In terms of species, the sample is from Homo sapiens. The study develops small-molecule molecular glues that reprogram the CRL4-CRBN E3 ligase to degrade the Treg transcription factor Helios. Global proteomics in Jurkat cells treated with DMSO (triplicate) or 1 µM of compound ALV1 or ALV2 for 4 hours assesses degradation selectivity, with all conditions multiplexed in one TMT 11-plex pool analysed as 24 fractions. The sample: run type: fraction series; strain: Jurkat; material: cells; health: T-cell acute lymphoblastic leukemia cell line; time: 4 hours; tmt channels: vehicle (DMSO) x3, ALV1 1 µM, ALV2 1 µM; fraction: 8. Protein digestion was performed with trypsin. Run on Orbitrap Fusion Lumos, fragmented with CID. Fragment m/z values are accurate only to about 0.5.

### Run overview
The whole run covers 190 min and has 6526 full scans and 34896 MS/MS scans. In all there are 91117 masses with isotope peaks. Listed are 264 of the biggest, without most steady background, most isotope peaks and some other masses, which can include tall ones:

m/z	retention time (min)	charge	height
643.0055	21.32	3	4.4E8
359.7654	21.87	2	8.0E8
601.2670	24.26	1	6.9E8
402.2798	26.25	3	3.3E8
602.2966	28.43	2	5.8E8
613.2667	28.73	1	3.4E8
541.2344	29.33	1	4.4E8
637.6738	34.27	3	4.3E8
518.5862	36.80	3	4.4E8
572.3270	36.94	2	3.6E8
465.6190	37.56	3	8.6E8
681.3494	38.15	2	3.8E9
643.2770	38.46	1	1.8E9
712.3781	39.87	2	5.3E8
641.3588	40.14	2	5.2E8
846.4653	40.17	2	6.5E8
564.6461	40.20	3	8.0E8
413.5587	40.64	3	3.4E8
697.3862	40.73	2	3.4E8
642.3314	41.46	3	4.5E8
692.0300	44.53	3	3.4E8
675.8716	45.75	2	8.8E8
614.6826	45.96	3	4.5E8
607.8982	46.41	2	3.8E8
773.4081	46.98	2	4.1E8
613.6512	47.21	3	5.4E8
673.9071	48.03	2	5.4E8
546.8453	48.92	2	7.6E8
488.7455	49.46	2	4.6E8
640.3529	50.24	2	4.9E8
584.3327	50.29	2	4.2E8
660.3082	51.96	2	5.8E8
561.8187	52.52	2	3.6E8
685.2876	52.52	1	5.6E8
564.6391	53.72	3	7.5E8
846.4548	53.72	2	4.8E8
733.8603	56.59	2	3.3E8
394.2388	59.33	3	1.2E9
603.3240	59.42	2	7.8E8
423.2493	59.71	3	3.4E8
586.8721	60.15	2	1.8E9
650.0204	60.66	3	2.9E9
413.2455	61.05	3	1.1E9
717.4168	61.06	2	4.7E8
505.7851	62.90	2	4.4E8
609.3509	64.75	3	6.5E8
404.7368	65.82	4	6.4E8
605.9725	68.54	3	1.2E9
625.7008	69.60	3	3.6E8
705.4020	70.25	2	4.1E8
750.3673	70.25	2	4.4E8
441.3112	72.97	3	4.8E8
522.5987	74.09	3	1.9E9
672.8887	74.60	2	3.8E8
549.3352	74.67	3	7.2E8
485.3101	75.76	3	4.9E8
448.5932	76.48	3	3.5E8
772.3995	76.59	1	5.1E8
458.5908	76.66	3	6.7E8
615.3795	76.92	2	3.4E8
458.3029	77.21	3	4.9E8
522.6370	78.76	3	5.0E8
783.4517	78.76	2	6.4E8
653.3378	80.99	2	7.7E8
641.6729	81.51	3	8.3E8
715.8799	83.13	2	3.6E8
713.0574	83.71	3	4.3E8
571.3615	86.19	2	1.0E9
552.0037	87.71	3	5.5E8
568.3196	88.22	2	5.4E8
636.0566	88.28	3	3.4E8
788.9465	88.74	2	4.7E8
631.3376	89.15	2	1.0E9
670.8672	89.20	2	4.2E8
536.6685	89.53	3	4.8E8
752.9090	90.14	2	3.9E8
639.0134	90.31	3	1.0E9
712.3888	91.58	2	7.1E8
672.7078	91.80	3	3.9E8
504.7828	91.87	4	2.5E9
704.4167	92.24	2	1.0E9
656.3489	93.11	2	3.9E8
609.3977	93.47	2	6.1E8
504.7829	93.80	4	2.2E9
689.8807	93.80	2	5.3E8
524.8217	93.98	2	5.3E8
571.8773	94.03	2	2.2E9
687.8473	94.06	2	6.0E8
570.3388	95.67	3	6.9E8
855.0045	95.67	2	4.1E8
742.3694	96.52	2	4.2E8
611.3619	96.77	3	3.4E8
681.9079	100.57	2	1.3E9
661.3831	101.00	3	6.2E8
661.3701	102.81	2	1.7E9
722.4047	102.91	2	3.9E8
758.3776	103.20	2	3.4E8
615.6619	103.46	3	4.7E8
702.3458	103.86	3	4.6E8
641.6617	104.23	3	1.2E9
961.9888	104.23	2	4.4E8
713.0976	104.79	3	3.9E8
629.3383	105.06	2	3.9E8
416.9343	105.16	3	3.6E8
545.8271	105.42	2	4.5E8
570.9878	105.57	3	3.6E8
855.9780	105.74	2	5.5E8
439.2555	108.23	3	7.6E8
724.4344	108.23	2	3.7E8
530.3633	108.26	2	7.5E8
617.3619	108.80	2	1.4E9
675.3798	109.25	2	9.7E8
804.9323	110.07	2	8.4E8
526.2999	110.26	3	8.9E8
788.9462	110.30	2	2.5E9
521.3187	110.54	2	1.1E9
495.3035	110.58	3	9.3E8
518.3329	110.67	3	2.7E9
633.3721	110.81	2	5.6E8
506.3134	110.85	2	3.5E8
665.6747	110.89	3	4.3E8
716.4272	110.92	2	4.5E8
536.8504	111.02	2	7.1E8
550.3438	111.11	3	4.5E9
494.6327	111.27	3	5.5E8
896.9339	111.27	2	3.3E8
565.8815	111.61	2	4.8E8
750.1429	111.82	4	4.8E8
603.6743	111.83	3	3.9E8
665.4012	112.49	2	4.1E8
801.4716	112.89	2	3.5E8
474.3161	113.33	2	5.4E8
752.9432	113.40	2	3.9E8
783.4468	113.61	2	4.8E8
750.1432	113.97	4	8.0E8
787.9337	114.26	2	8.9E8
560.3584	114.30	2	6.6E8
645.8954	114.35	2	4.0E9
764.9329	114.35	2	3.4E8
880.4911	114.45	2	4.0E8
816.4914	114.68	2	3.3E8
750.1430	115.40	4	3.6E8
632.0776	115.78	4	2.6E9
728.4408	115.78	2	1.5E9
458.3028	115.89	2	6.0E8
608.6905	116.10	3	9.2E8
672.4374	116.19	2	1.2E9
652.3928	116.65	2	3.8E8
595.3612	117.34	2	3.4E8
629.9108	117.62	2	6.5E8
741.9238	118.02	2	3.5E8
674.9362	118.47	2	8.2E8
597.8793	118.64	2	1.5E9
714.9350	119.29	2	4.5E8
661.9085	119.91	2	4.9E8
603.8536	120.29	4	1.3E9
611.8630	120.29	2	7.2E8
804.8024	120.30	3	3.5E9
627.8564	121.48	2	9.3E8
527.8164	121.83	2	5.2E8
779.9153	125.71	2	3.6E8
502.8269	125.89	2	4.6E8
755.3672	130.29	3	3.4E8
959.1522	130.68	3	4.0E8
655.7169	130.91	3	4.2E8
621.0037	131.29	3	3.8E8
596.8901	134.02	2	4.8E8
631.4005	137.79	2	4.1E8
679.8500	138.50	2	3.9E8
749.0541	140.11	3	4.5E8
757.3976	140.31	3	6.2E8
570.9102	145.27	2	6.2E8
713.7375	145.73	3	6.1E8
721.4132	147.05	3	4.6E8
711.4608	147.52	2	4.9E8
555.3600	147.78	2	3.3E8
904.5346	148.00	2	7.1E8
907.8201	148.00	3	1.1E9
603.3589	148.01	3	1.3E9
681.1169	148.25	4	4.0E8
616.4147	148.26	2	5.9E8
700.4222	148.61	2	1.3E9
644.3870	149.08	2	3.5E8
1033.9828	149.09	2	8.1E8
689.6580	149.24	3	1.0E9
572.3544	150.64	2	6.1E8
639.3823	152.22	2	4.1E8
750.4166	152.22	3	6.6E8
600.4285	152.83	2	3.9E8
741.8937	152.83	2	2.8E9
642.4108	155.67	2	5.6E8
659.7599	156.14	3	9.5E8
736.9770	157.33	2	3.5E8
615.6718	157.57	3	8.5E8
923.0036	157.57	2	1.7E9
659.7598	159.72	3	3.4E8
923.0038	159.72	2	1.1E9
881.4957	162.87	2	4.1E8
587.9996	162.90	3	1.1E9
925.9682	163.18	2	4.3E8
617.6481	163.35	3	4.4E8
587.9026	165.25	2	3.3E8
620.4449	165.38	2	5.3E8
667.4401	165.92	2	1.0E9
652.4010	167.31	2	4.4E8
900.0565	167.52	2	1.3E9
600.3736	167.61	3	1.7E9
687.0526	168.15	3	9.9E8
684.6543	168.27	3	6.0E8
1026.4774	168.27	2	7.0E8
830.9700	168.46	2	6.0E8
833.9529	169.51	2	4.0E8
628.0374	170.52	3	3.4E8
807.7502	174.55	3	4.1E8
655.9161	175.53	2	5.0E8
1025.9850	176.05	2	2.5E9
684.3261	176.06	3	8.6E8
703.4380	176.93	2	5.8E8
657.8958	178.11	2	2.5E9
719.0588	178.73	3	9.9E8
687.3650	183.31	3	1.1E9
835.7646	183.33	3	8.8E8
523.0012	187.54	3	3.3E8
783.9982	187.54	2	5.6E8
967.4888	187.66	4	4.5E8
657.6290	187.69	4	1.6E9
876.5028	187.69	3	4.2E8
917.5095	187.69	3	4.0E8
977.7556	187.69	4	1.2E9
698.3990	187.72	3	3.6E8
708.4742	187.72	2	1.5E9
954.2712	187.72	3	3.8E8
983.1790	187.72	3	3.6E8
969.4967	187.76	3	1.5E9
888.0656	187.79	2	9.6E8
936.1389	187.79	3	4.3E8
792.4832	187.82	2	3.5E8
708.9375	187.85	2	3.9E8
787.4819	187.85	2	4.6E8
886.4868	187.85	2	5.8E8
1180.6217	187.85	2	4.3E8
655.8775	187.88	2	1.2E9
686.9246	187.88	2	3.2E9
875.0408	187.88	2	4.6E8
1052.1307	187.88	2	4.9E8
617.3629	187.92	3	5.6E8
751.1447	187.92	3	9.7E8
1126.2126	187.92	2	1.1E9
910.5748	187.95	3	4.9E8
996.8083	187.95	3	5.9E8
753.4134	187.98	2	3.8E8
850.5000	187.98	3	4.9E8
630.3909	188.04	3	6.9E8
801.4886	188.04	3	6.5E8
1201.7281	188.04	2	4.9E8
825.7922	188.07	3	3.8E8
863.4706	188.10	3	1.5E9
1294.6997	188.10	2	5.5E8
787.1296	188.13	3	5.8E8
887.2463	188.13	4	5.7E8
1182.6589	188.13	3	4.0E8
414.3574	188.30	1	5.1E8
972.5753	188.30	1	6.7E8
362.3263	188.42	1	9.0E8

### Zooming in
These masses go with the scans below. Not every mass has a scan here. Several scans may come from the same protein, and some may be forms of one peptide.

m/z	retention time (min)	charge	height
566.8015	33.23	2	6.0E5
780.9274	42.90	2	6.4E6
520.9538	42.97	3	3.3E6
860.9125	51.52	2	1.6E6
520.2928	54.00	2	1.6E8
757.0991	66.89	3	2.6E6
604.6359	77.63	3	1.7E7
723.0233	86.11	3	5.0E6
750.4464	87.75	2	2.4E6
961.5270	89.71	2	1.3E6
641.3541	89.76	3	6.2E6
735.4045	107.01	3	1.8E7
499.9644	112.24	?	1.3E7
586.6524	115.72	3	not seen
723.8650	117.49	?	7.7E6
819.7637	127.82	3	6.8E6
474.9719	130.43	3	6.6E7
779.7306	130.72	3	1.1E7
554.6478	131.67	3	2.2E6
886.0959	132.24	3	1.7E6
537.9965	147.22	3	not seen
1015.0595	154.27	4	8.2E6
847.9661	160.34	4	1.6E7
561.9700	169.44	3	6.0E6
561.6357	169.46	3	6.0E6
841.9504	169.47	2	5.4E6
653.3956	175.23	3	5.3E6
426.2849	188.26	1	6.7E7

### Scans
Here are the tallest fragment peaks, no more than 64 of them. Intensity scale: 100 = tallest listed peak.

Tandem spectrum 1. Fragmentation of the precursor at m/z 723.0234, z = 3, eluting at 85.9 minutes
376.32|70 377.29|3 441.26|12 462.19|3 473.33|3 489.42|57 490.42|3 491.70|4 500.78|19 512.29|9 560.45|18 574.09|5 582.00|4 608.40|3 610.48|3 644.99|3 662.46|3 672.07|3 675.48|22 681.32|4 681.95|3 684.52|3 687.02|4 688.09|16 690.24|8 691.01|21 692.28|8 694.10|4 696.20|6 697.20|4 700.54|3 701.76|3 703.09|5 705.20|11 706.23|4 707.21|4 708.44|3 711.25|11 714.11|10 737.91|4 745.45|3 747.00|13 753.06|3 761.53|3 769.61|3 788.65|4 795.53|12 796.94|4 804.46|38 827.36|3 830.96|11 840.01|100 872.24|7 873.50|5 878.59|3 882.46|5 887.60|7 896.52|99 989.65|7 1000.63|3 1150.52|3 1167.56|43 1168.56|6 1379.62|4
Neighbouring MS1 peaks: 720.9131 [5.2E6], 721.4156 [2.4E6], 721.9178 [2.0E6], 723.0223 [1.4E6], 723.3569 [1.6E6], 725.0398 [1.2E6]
Putative peptide: [+42.0106]-M[+15.9949]NGTLDHPDQPDLDAIK[+229.1629] (high, 99%)
From: CUGBP Elav-like family member 1 (CELF1, Q92879)
Marked peaks:
b15++	840.01
b16++	896.52
y1	376.32
y2	489.42
b10	1167.56
b14++	804.46
y4	675.48
y7++	500.78
y3	560.45
b13++	747.00
b14-H2O++	795.53
b15-H2O++	830.96
y16++	989.65
b10 13C	1168.56
b12	1379.62
y12++	796.94
y5	788.65
b7	827.36
y2 13C	490.42
y7	1000.63
y1 13C	377.29
b10-NH3	1150.52
b4	462.19

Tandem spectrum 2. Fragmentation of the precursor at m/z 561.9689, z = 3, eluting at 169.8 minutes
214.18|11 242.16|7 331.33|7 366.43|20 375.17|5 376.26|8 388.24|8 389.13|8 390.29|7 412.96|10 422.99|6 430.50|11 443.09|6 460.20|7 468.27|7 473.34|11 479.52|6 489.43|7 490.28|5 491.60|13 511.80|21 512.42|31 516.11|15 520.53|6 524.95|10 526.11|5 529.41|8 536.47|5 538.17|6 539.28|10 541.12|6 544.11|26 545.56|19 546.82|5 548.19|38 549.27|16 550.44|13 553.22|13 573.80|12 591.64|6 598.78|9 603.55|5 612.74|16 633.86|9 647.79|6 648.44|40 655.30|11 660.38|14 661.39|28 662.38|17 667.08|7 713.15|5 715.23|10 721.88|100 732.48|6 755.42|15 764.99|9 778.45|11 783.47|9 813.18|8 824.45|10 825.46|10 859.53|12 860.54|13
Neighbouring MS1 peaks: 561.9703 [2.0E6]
Putative peptide: [+229.1629]-LSVMAQYLC[+57.0215]NVR with an M+1 precursor (high, 99%)
From: Dimethyladenosine transferase 1, mitochondrial (TFB1M, Q8WVM0)
Marked peaks:
b9++	648.44
y4	548.19
y8++	512.42
y5	661.39
b7++	511.80
y4 13C	549.27
b4	660.38
b6	859.53
b6++	430.50
y6++	412.96
y6	824.45
b3	529.41
y3	388.24

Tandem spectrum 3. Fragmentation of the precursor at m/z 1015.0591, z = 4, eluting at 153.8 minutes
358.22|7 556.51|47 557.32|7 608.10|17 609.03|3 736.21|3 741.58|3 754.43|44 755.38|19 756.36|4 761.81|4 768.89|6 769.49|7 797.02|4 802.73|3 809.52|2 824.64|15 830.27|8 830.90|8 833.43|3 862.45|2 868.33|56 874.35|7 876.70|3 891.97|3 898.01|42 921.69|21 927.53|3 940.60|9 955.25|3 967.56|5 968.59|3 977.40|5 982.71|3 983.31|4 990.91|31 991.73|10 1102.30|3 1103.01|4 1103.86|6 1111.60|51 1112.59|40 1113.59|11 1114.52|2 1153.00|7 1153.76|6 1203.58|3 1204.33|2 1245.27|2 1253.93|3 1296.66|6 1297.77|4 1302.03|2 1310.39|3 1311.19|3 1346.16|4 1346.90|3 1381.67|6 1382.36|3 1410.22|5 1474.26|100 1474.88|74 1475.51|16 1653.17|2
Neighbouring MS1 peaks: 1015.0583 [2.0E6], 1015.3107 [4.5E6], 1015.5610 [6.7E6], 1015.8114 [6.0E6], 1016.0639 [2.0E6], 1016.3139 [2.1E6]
Putative peptide: [+229.1629]-LTVDGAAK[+229.1629]PPLAASTGAPGAVTTLAAGQPPYPPQEQR (high, 99%)
From: LIM domain-containing protein 1 (LIMD1, Q9UGP4)
Marked peaks:
b28++	1474.26
y9	1111.60
y9++	556.51
y6	754.43
y9 13C	1112.59
y19++ or b17++	990.91
y6 13C	755.38
b8++	608.10
y11	1296.66
b12++	797.02
y11 13C	1297.77
b16++	955.25
b23++	1253.93
b24++	1310.39

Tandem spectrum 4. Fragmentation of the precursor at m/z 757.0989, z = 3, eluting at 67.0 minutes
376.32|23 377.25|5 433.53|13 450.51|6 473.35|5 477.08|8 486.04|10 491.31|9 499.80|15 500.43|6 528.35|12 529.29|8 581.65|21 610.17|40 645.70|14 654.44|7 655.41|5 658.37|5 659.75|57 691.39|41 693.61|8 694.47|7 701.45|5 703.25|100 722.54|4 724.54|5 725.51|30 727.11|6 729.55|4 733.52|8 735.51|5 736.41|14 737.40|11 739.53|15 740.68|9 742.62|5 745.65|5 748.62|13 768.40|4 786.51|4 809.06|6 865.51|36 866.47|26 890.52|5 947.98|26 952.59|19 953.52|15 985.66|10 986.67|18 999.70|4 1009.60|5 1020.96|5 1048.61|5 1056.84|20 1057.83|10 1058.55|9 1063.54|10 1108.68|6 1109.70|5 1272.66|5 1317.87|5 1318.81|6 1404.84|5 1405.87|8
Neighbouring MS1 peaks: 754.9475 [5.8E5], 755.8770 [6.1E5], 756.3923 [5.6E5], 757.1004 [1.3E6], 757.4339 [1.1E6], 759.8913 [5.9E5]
Putative peptide: [+229.1629]-NK[+229.1629]PTVYGVSPNYDK[+229.1629] (high, 99%)
From: Tyrosine-protein kinase ABL1 (ABL1, P00519)
Marked peaks:
b9++	703.25
b8++	659.75
b7++	610.17
y5	865.51
b13++	947.98
y1	376.32
b6++	581.65
y6	952.59
b5++	499.80
y11++	736.41
y5++	433.53
y2	491.31
y6++	477.08
y3	654.44
y8	1108.68
b4++	450.51
y2-H2O	473.35
b8	1317.87
b9	1404.84
b10-H2O++	742.62
y8 13C	1109.70
b2	701.45
y1 13C	377.25
y4	768.40

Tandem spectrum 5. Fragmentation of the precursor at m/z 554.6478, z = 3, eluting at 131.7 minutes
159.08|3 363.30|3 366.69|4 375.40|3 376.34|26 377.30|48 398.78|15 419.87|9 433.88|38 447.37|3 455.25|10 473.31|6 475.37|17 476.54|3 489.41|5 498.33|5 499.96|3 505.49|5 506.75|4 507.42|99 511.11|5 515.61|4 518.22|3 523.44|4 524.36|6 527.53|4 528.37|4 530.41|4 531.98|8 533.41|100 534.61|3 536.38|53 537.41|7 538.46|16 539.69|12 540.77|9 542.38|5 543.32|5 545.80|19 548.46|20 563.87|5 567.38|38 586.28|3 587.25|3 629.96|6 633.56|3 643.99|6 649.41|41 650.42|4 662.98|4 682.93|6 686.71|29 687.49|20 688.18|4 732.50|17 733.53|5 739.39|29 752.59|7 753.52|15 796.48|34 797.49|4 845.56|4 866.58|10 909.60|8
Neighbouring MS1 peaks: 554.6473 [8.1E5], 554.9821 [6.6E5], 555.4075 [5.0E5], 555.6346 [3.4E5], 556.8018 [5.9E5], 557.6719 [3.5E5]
Putative peptide: [+229.1629]-LSHWLM[+15.9949]LC[+57.0215]K[+229.1629] (high, 99%)
From: HEAT repeat-containing protein 5B (HEATR5B, Q9P2D3)
Marked peaks:
b6++	507.42
y2	536.38
b4++	377.30
y3	649.41
b5++	433.88
b3	567.38
y4	796.48
y1	376.34
y6++	548.46
b4	753.52
y4++	398.78
b5	866.58
y5++	455.25
y5	909.60
y2 13C	537.41
b8++	643.99
b7++	563.87
y3 13C	650.42
y4 13C	797.49
immonium W	159.08

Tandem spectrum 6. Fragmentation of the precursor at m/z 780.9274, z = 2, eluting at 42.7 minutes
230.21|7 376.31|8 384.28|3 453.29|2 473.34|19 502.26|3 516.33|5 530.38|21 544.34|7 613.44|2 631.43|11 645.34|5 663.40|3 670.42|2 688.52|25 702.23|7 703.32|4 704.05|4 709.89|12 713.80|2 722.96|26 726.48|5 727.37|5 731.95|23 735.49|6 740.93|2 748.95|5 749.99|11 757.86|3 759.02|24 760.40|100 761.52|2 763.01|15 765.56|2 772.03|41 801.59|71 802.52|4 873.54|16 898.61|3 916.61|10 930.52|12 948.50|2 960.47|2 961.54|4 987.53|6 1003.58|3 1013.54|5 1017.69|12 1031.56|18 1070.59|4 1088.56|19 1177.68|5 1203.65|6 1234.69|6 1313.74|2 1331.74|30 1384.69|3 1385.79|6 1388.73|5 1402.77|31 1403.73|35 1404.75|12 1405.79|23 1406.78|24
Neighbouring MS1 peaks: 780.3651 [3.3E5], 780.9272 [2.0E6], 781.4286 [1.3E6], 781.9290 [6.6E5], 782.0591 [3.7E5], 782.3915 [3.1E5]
Putative peptide: [+229.1629]-PGC[+57.0215]TDLGTGPK[+229.1629] (high, 99%)
From: LIM domain-containing protein 1 (LIMD1, Q9UGP4)
Marked peaks:
b5	760.40
y6	801.59
precursor-H2O++	772.03
y5	688.52
y3	530.38
y2	473.34
b9	1088.56
b8	1031.56
b6	873.54
y8	1017.69
b7	930.52
y4	631.43
y7	916.61
y1	376.31
b3	544.34
y10	1234.69
b4	645.34
y9	1177.68
b8-H2O	1013.54
a3	516.33
b9-H2O	1070.59
y6 13C	802.52
y7-H2O	898.61
b2	384.28
a8	1003.58
y4-H2O	613.44
y5-H2O	670.42
b5 13C	761.52

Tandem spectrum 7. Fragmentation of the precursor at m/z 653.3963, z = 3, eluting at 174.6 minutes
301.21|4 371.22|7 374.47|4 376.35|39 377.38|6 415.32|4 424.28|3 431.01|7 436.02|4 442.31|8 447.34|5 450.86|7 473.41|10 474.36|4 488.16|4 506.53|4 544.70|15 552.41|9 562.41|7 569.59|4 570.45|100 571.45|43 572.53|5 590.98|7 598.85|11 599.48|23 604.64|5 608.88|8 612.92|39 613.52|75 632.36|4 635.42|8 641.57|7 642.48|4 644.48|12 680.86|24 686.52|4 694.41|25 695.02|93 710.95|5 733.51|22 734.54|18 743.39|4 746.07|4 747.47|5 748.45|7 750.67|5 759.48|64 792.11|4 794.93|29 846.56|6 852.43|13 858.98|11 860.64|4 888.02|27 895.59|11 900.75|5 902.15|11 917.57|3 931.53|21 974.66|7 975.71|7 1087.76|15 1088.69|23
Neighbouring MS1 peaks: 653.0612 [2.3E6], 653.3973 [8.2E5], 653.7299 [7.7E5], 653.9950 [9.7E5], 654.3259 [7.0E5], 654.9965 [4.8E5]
Putative peptide: [+229.1629]-LYQLLNLHYPPK[+229.1629] with an M+1 precursor (high, 98%)
From: Pescadillo homolog (PES1, O00541)
Marked peaks:
y3	570.45
y3 13C	571.45
b8++	612.92
y1	376.35
b9++	694.41
y4	733.51
b7	1087.76
b7++	544.70
y2	473.41
y3-H2O	552.41
y9+++	442.31
b6	974.66
y1 13C	377.38
b4	747.47
b5	860.64
b2	506.53

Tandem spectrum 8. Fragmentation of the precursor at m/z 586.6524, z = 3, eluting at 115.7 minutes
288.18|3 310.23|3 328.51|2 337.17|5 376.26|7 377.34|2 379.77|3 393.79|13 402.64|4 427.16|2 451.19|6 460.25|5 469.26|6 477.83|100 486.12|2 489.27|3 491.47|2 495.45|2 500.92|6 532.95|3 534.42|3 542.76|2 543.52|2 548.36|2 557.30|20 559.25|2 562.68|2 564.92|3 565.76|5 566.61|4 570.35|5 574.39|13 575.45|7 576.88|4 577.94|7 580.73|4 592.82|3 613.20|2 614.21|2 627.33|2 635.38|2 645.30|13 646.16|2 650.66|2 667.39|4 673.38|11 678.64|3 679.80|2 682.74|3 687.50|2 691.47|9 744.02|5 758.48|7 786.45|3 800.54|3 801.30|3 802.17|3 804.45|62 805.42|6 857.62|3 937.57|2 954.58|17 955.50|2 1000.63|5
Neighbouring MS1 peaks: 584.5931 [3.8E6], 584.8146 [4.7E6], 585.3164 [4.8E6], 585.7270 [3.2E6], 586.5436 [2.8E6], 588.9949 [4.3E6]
Putative peptide: [+229.1629]-ENMSIPVIANGDIR (high, 99%)
From: tRNA-dihydrouridine(20a/20b) synthase [NAD(P)+]-like (DUS4L, O95620)
Marked peaks:
y9++	477.83
b5	804.45
b8++ or y5-NH3	557.30
y9	954.58
y5	574.39
y6	645.30
b4-H2O	673.38
b4	691.47
y7	758.48
y11++	577.94
b5 13C	805.42
b7	1000.63
y4	460.25
b5-H2O	786.45
y2	288.18
y10++	534.42
y7++	379.77
y8	857.62
y6 13C	646.16
y9 13C	955.50

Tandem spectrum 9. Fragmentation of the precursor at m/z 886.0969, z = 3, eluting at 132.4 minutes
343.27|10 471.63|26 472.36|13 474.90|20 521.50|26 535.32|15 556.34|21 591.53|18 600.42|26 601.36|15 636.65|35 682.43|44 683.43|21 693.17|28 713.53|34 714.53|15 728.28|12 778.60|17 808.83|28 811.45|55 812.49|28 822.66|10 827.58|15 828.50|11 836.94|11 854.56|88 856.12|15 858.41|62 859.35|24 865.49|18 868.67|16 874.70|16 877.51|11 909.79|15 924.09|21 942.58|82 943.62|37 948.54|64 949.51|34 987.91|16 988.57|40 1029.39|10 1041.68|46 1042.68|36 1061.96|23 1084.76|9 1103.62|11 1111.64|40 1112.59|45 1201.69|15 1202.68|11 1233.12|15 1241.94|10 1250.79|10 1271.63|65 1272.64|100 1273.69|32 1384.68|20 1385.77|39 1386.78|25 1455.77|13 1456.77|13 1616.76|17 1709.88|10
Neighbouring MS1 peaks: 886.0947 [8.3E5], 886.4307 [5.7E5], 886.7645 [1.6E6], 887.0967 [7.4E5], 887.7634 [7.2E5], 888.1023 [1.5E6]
Putative peptide: [+229.1629]-LQEINDVC[+57.0215]AIC[+57.0215]YHEFTTSAR (high, 99%)
From: E3 ubiquitin-protein ligase RNF139 (RNF139, Q8WU17)
Marked peaks:
b9	1272.64
b6	942.58
y10	1271.63
y8	948.54
y7	811.45
b7	1041.68
y6	682.43
y9	1111.64
b10	1385.77
b6 13C	943.62
b7 13C	1042.68
y10++	636.65
b4	713.53
y8 13C	949.51
b9 13C	1273.69
y7 13C	812.49
y13++	808.83
y11++	693.17
b3	600.42
b7++	521.50
b10 13C	1386.78
b15++	1061.96
y9++	556.34
y6 13C	683.43
y8++	474.90
y11	1384.68
b14++	987.91
y5	535.32
b5	827.58
b4 13C	714.53
b8	1201.69
y12 13C	1456.77
y12	1455.77
y12++	728.28
b8 13C	1202.68
b1	343.27
y17++	1029.39
b19++	1241.94
y18-H2O++	1084.76

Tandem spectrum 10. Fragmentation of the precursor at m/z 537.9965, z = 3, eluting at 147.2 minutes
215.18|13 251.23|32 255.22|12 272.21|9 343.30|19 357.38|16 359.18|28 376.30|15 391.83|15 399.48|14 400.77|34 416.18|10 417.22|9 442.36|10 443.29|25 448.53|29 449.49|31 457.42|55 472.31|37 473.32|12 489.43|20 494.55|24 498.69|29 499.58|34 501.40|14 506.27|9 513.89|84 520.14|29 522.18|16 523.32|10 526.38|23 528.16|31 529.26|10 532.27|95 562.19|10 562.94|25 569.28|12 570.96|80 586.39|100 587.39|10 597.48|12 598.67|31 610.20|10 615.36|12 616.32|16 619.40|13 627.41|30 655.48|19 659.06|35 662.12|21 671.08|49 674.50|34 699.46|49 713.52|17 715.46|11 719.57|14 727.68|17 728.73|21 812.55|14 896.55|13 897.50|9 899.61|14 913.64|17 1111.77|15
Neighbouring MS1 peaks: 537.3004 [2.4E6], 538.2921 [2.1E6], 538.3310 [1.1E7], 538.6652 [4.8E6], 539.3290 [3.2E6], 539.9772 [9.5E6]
Putative peptide: [+229.1629]-RDVLSLLNLSPR (high, 99%)
From: Tetratricopeptide repeat protein 28 (TTC28, Q96AY4)
Marked peaks:
y5	586.39
precursor-H2O+++	532.27
b7++	513.89
b8++	570.96
b6++	457.42
y6	699.46
b10++	671.08
y4	472.31
b5++	400.77
b2++	251.23
b9++	627.41
b6-H2O++	448.53
y3	359.18
b10-H2O++	662.12
b4	713.52
b6	913.64
b4++	357.38
y10	1111.77
y7	812.55
b2	501.40
b11++	719.57
y8	899.61
y2-NH3	255.22
y5-NH3	569.28
y5 13C	587.39
y2	272.21

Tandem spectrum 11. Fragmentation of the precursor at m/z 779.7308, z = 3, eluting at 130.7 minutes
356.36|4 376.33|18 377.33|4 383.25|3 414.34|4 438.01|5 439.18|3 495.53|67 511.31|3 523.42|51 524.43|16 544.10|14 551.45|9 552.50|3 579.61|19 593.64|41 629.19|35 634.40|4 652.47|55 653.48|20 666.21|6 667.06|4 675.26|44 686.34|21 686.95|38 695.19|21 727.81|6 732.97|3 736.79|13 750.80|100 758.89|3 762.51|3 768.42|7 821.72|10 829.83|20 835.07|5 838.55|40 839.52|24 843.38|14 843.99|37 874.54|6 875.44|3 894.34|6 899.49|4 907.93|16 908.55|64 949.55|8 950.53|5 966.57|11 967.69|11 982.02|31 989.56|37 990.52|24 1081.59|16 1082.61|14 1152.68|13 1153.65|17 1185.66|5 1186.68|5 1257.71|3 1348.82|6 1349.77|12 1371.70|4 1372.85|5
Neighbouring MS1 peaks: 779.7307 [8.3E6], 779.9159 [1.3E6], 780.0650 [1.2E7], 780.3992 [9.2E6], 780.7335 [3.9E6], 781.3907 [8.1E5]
Putative peptide: [+229.1629]-ALHC[+57.0215]YDPVADQWEFK[+229.1629] (high, 99%)
From: Kelch-like protein 26 (KLHL26, Q53HC5)
Marked peaks:
b11++	750.80
b6++	495.53
y3	652.47
y2	523.42
y9++	675.26
b8++	593.64
y4	838.55
b6	989.56
b9++	629.19
b6 13C	990.52
y4 13C	839.52
b10++	686.34
y3 13C	653.48
y1	376.33
y6	1081.59
y2 13C	524.43
b13++	907.93
y6 13C	1082.61
b7++	544.10
b12++	843.38
y7	1152.68
y5	966.57
b3	551.45
y5-NH3	949.55
y9	1348.82
b5	874.54
y5-NH3 13C	950.53
b8	1185.66
b5++	438.01
b4++	356.36
b10	1371.70
b2	414.34
y3-H2O	634.40
y1 13C	377.33
b5 13C	875.44
b3 13C	552.50

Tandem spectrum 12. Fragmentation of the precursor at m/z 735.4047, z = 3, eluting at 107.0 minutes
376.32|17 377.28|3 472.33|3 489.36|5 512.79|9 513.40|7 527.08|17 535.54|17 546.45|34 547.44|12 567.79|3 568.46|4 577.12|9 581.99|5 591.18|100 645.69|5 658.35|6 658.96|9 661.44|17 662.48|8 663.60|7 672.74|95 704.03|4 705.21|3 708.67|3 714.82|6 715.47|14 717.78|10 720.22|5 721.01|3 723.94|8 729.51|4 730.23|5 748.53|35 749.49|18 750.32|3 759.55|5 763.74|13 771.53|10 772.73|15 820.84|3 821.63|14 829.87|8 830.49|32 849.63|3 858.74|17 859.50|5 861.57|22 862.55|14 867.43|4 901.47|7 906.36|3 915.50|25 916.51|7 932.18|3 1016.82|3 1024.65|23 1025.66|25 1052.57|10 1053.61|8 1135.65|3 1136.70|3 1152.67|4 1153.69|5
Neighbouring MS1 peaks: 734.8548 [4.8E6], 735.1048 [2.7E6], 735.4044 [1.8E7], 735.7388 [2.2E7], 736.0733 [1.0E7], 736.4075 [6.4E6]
Putative peptide: [+229.1629]-LELGESGHQYLSDGLK[+229.1629] (high, 99%)
From: Transcription factor E2F3 (E2F3, O00716)
Marked peaks:
b9++	591.18
b10++	672.74
y5	748.53
y3	546.45
y7	1024.65
y6	861.57
y5 13C	749.49
b8++	527.08
b14++ or y14-NH3++	858.74
y4	661.44
y1	376.32
b12++	772.73
y6 13C	862.55
y3 13C	547.44
b5	771.53
y11++	717.78
b8	1052.57
y8++	577.12
y7++	512.79
b8 13C	1053.61
b13++	829.87
y4 13C	662.48
y2	489.36
y8	1152.67
b2	472.33
y1 13C	377.28
y8-NH3	1135.65

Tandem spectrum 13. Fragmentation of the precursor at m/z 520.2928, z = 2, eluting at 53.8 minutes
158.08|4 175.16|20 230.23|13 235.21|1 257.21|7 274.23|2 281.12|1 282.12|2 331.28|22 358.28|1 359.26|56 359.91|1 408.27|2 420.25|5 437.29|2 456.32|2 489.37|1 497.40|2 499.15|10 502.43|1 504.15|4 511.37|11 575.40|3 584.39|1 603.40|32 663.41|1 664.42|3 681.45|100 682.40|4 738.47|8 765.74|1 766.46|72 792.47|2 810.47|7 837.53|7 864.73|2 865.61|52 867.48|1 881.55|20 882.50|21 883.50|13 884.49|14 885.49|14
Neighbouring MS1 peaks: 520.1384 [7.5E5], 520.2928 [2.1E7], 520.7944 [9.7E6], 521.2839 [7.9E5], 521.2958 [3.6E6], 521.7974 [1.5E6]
Putative peptide: unidentified

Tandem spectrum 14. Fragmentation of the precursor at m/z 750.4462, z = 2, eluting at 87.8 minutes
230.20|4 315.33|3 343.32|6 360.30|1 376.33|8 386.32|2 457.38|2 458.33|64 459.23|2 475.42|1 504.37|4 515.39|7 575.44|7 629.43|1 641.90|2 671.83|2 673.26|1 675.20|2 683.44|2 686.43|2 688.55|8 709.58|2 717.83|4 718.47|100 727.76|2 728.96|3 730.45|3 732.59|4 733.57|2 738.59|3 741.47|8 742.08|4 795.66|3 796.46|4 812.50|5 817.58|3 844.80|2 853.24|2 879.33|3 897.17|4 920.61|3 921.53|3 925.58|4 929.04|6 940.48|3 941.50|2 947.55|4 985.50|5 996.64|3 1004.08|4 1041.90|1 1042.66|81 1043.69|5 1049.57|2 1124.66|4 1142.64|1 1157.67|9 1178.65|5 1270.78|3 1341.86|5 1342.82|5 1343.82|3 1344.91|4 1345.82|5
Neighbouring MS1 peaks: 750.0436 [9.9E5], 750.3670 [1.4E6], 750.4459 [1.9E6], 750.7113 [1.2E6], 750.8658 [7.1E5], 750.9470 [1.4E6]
Putative peptide: [+229.1629]-LDPQELAQK[+229.1629] (high, 99%)
From: Tetratricopeptide repeat protein 28 (TTC28, Q96AY4)
Marked peaks:
y7	1042.66
b2	458.33
y8	1157.67
y4	688.55
y1	376.33
precursor-H2O++	741.47
y3	575.44
b1	343.32
b5	812.50
y7 13C	1043.69
y2	504.37
b8	1124.66
b6	925.58
b7	996.64
a1	315.33
y5	817.58
b4	683.44
b2 13C	459.23

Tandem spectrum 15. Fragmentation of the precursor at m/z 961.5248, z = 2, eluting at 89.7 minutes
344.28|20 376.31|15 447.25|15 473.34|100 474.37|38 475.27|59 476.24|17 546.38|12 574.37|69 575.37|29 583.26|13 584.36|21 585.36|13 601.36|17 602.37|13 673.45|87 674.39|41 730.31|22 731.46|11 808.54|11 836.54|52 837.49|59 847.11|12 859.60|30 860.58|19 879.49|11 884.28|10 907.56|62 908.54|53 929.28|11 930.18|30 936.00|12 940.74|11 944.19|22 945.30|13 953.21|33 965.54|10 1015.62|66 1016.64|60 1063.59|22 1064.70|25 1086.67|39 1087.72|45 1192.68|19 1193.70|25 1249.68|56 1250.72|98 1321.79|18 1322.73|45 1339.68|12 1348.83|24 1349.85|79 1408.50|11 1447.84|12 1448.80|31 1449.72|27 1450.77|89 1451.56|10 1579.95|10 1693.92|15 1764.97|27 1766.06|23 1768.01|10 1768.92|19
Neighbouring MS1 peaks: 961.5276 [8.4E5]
Putative peptide: [+229.1629]-NMVVYAGVEEQPK[+229.1629] (high, 99%)
From: Proteasome activator complex subunit 4 (PSME4, Q14997)
Marked peaks:
y2	473.34
b4	673.45
b3	574.37
y7	1015.62
b6	907.56
b2	475.27
y9	1249.68
b5	836.54
b4 13C	674.39
y8	1086.67
y2 13C	474.37
y5	859.60
b3 13C	575.37
y10	1348.83
b8	1063.59
y3-NH3	584.36
b1	344.28
b9	1192.68
y5 13C	860.58
b10	1321.79
b2 13C	476.24
y3	601.36
y1	376.31
a2	447.25
a3	546.38
y11	1447.84
a5	808.54

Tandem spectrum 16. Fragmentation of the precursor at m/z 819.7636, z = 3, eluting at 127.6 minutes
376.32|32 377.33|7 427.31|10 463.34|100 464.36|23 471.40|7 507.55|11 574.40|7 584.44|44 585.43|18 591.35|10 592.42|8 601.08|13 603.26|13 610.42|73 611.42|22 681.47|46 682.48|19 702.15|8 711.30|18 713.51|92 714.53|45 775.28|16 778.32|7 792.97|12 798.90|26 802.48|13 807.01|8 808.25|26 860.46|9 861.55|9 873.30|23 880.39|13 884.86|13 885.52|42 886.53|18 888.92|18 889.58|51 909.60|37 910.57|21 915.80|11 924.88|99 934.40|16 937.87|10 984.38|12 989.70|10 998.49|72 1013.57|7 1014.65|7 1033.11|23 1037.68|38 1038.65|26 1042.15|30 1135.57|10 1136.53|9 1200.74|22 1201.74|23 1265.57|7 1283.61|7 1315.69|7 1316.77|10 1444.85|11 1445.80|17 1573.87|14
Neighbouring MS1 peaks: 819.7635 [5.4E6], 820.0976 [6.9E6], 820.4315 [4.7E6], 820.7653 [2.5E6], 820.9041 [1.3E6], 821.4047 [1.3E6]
Putative peptide: [+229.1629]-QLIEPVQYDEQGM[+15.9949]AFSK[+229.1629] (high, 99%)
From: Small ribosomal subunit protein uS9m (MRPS9, P82933)
Marked peaks:
y2	463.34
b14++	924.88
b4	713.51
y3	610.42
b15++	998.49
y4	681.47
b4 13C	714.53
b3	584.44
y6	885.52
b7	1037.68
b6	909.60
y1	376.32
b7 13C	1038.65
y2 13C	464.36
y13++	873.30
y3 13C	611.42
b8	1200.74
b6 13C	910.57
y4 13C	682.48
y6 13C	886.53
y10++	711.30
b3 13C	585.43
b13++	888.92
y11++	775.28
b8++	601.08
b10	1444.85
y7++	507.55
y14++	937.87
b9	1315.69
y7	1013.57
b2	471.40
y1 13C	377.33

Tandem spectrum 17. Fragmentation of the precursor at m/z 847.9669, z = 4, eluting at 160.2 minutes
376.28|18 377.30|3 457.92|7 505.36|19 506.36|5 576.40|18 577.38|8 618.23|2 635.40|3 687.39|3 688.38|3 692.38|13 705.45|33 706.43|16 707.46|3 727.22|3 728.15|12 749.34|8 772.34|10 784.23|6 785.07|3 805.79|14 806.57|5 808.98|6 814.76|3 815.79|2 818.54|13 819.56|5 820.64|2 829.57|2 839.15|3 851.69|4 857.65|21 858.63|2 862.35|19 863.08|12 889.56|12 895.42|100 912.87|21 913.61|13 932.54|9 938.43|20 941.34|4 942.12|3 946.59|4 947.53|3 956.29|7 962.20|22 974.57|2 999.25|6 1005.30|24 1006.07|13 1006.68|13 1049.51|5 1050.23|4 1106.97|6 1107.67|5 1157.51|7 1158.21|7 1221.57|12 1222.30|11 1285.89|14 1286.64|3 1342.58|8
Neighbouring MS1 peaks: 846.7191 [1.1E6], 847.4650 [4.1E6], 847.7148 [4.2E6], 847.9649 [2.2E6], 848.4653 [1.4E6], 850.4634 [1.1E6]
Putative peptide: [+229.1629]-TETTSLGSLPLPAGPPATAPARPLRLPSGNGY (medium, 65%)
From: Tetratricopeptide repeat protein 28 (TTC28, Q96AY4), if the peptide is right
Marked peaks:
b6	862.35
y8	863.08
b26+++	932.54
y19++	946.59

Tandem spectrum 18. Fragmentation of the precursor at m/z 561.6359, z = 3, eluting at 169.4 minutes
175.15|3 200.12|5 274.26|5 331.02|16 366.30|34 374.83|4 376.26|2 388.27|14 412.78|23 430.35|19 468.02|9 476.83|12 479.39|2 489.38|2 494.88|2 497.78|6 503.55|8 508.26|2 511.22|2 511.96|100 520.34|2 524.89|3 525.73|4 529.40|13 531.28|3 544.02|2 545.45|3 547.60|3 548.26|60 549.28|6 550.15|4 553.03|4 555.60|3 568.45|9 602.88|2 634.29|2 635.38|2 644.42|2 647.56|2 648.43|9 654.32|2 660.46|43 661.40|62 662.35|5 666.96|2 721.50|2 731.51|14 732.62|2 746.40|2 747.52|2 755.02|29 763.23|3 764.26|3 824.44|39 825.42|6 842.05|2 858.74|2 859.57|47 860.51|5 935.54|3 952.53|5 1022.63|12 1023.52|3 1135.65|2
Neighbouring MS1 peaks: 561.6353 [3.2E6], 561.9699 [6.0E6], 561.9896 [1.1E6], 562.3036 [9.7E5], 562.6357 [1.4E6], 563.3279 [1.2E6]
Putative peptide: [+229.1629]-LSVMAQYLC[+57.0215]NVR (high, 99%)
From: Dimethyladenosine transferase 1, mitochondrial (TFB1M, Q8WVM0)
Marked peaks:
b7++	511.96
y5	661.40
y4	548.26
b6	859.57
b4	660.46
y6	824.44
b5++	366.30
b11++	755.02
y6++	412.78
b2	430.35
b4++ or y5++	331.02
b5	731.51
y3	388.27
b3	529.40
y7++	476.83
b7	1022.63
b8++	568.45
b9++	648.43
y4 13C	549.28
y6 13C	825.42
b6 13C	860.51
y5 13C	662.35
y2	274.26
y7	952.53
y1	175.15
y4-NH3	531.28
y7-NH3	935.54
y5-NH3	644.42
b5 13C	732.62
b8	1135.65

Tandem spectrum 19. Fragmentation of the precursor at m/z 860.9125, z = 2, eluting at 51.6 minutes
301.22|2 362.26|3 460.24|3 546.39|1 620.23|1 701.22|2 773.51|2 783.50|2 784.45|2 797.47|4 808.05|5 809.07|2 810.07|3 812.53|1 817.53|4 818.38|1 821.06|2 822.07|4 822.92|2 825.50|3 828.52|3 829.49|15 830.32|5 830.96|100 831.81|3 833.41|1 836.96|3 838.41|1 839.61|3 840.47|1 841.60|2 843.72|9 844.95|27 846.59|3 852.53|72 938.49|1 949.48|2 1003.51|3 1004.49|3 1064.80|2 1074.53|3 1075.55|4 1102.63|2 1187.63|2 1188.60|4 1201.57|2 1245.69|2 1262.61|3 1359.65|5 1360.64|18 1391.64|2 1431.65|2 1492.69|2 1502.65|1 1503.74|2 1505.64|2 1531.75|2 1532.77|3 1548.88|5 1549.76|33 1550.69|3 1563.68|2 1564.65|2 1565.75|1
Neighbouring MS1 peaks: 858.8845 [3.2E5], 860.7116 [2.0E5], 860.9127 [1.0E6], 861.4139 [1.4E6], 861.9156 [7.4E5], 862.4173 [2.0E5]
Putative peptide: unidentified

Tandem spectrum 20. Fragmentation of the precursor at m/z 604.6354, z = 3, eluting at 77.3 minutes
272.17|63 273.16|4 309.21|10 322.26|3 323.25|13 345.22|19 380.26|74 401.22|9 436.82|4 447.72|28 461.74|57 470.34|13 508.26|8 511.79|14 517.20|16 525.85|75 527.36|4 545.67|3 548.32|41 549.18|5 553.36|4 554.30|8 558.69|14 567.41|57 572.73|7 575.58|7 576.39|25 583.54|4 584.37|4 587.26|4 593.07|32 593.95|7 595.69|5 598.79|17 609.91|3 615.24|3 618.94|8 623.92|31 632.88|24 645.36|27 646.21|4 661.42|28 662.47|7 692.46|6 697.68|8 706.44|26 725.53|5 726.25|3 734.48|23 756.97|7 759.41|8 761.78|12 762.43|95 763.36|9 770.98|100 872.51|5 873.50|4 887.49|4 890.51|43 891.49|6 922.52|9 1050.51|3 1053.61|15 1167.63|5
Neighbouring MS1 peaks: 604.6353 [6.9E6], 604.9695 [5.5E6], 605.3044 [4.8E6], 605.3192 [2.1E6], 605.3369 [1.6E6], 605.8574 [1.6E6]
Putative peptide: [+229.1629]-DYHNYQTLFEPR (high, 99%)
From: FMR1-interacting protein NUFIP1 (NUFIP1, Q9UHK0)
Marked peaks:
b10++	770.98
y6	762.43
b6++	525.85
b4++	380.26
y2	272.17
b7-H2O++	567.41
b5++	461.74
y7	890.51
y4	548.32
b8-H2O++	623.92
y5	661.42
b3	645.36
b9++	706.44
b7++	576.39
b8++	632.88
y11++	734.48
b1	345.22
precursor-H2O+++	598.79
y8	1053.61
b3++	323.25
y3	401.22
b5	922.52
y6 13C	763.36
b4	759.41
b2	508.26
y5 13C	662.47
y7 13C	891.49
y9	1167.63
y4 13C	549.18
y7-H2O	872.51
y7-H2O++	436.82
y9++	584.37
y8++	527.36
b3 13C	646.21
b6	1050.51

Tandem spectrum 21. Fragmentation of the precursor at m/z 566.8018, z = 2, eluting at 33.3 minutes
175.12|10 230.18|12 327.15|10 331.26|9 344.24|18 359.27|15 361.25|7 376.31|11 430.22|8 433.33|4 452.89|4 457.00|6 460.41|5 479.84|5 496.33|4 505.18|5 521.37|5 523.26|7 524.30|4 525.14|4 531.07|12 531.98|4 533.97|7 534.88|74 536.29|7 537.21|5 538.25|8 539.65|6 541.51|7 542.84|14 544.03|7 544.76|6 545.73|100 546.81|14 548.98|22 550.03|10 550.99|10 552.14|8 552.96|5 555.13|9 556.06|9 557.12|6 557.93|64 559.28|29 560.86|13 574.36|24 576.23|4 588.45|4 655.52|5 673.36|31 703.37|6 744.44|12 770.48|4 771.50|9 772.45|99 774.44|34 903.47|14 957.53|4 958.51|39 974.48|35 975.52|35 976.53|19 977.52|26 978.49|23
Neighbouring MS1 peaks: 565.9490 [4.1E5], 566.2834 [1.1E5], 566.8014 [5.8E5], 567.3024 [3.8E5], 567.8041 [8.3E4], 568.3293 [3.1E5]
Putative peptide: [+229.1629]-EAENVWR (high, 99%)
From: tRNA-dihydrouridine(20a/20b) synthase [NAD(P)+]-like (DUS4L, O95620)
Marked peaks:
b5	772.45
precursor-H2O++	557.93
b6	958.51
y6	774.44
b4	673.36
b3	559.28
y4	574.36
y2-NH3	344.24
b1	359.27
a5	744.44
y1	175.12
a1	331.26
b2	430.22
y2	361.25
y5	703.37
y3	460.41

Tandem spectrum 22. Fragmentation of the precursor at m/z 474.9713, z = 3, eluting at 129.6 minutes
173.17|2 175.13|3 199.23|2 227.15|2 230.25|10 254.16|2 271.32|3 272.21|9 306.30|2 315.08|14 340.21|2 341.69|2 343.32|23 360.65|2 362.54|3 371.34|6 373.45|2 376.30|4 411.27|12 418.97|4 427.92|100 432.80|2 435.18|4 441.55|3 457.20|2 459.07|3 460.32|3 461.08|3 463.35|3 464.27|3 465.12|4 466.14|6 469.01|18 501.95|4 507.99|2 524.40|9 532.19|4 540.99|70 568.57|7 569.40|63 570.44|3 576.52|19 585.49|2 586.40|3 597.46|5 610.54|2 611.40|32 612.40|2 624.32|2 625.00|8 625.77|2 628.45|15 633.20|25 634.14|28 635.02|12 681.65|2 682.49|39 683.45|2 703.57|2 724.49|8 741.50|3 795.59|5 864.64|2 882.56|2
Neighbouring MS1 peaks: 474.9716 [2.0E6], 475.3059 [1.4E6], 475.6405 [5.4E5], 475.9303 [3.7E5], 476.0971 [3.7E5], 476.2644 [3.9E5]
Putative peptide: [+229.1629]-IPELLSLRPR (high, 99%)
From: RNA-binding protein 42 (RBM42, Q9BTD8)
Marked peaks:
y7++	427.92
y9++	540.99
b3	569.40
b4	682.49
y5-NH3	611.40
b1	343.32
b8++	576.52
precursor-H2O+++	469.01
y5	628.45
y5++	315.08
y3-NH3	411.27
y2	272.21
y4-NH3	524.40
b9++	625.00
y6-NH3	724.49
y6++	371.34
b5	795.59
y1	175.13
y6	741.50
b3 13C	570.44
b6	882.56
b4 13C	683.45
y5-NH3 13C	612.40
b6-H2O	864.64

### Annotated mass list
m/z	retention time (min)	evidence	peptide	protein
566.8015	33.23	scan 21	[+229.1629]-EAENVWR	DUS4L
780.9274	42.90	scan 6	[+229.1629]-PGC[+57.0215]TDLGTGPK[+229.1629]	LIMD1
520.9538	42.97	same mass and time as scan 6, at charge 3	[+229.1629]-PGC[+57.0215]TDLGTGPK[+229.1629]	LIMD1
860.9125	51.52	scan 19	no label	-
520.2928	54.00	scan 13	no label	-
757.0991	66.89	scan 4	[+229.1629]-NK[+229.1629]PTVYGVSPNYDK[+229.1629]	ABL1
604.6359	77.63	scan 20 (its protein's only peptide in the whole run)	[+229.1629]-DYHNYQTLFEPR	NUFIP1 (rests on one peptide)
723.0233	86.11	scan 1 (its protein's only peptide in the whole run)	[+42.0106]-M[+15.9949]NGTLDHPDQPDLDAIK[+229.1629]	CELF1 (rests on one peptide)
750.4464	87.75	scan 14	[+229.1629]-LDPQELAQK[+229.1629]	TTC28
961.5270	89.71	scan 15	[+229.1629]-NMVVYAGVEEQPK[+229.1629]	PSME4
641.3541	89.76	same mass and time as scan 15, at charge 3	[+229.1629]-NMVVYAGVEEQPK[+229.1629]	PSME4
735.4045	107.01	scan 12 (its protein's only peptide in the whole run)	[+229.1629]-LELGESGHQYLSDGLK[+229.1629]	E2F3 (rests on one peptide)
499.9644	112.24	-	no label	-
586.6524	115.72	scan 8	[+229.1629]-ENMSIPVIANGDIR	DUS4L
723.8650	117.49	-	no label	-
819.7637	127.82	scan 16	[+229.1629]-QLIEPVQYDEQGM[+15.9949]AFSK[+229.1629]	MRPS9
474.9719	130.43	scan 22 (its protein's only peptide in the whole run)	[+229.1629]-IPELLSLRPR	RBM42 (rests on one peptide)
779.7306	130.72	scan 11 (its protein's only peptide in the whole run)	[+229.1629]-ALHC[+57.0215]YDPVADQWEFK[+229.1629]	KLHL26 (rests on one peptide)
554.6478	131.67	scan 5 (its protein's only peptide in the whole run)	[+229.1629]-LSHWLM[+15.9949]LC[+57.0215]K[+229.1629]	HEATR5B (rests on one peptide)
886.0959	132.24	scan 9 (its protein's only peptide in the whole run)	[+229.1629]-LQEINDVC[+57.0215]AIC[+57.0215]YHEFTTSAR	RNF139 (rests on one peptide)
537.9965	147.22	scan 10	[+229.1629]-RDVLSLLNLSPR	TTC28
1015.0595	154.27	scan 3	[+229.1629]-LTVDGAAK[+229.1629]PPLAASTGAPGAVTTLAAGQPPYPPQEQR	LIMD1
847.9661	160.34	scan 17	[+229.1629]-TETTSLGSLPLPAGPPATAPARPLRLPSGNGY (uncertain)	TTC28, if the peptide is right
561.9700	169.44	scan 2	[+229.1629]-LSVMAQYLC[+57.0215]NVR with an M+1 precursor	TFB1M
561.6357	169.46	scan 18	[+229.1629]-LSVMAQYLC[+57.0215]NVR	TFB1M
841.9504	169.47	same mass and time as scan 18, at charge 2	[+229.1629]-LSVMAQYLC[+57.0215]NVR	TFB1M
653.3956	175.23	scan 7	[+229.1629]-LYQLLNLHYPPK[+229.1629] with an M+1 precursor	PES1
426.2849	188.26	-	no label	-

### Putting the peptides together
- Scans 3 and 6: 2 peptides of LIM domain-containing protein 1 (LIMD1, Q9UGP4). These scans cover residues 97-133 and 372-382 of its 676 residues.
- Scans 8 and 21: 2 peptides of tRNA-dihydrouridine(20a/20b) synthase [NAD(P)+]-like (DUS4L, O95620). These scans cover residues 207-220 and 224-230 of its 317 residues.
- Scans 10 and 14: 2 peptides of Tetratricopeptide repeat protein 28 (TTC28, Q96AY4). These scans cover residues 2157-2165 and 2389-2400 of its 2481 residues. Scan 17 may belong here too.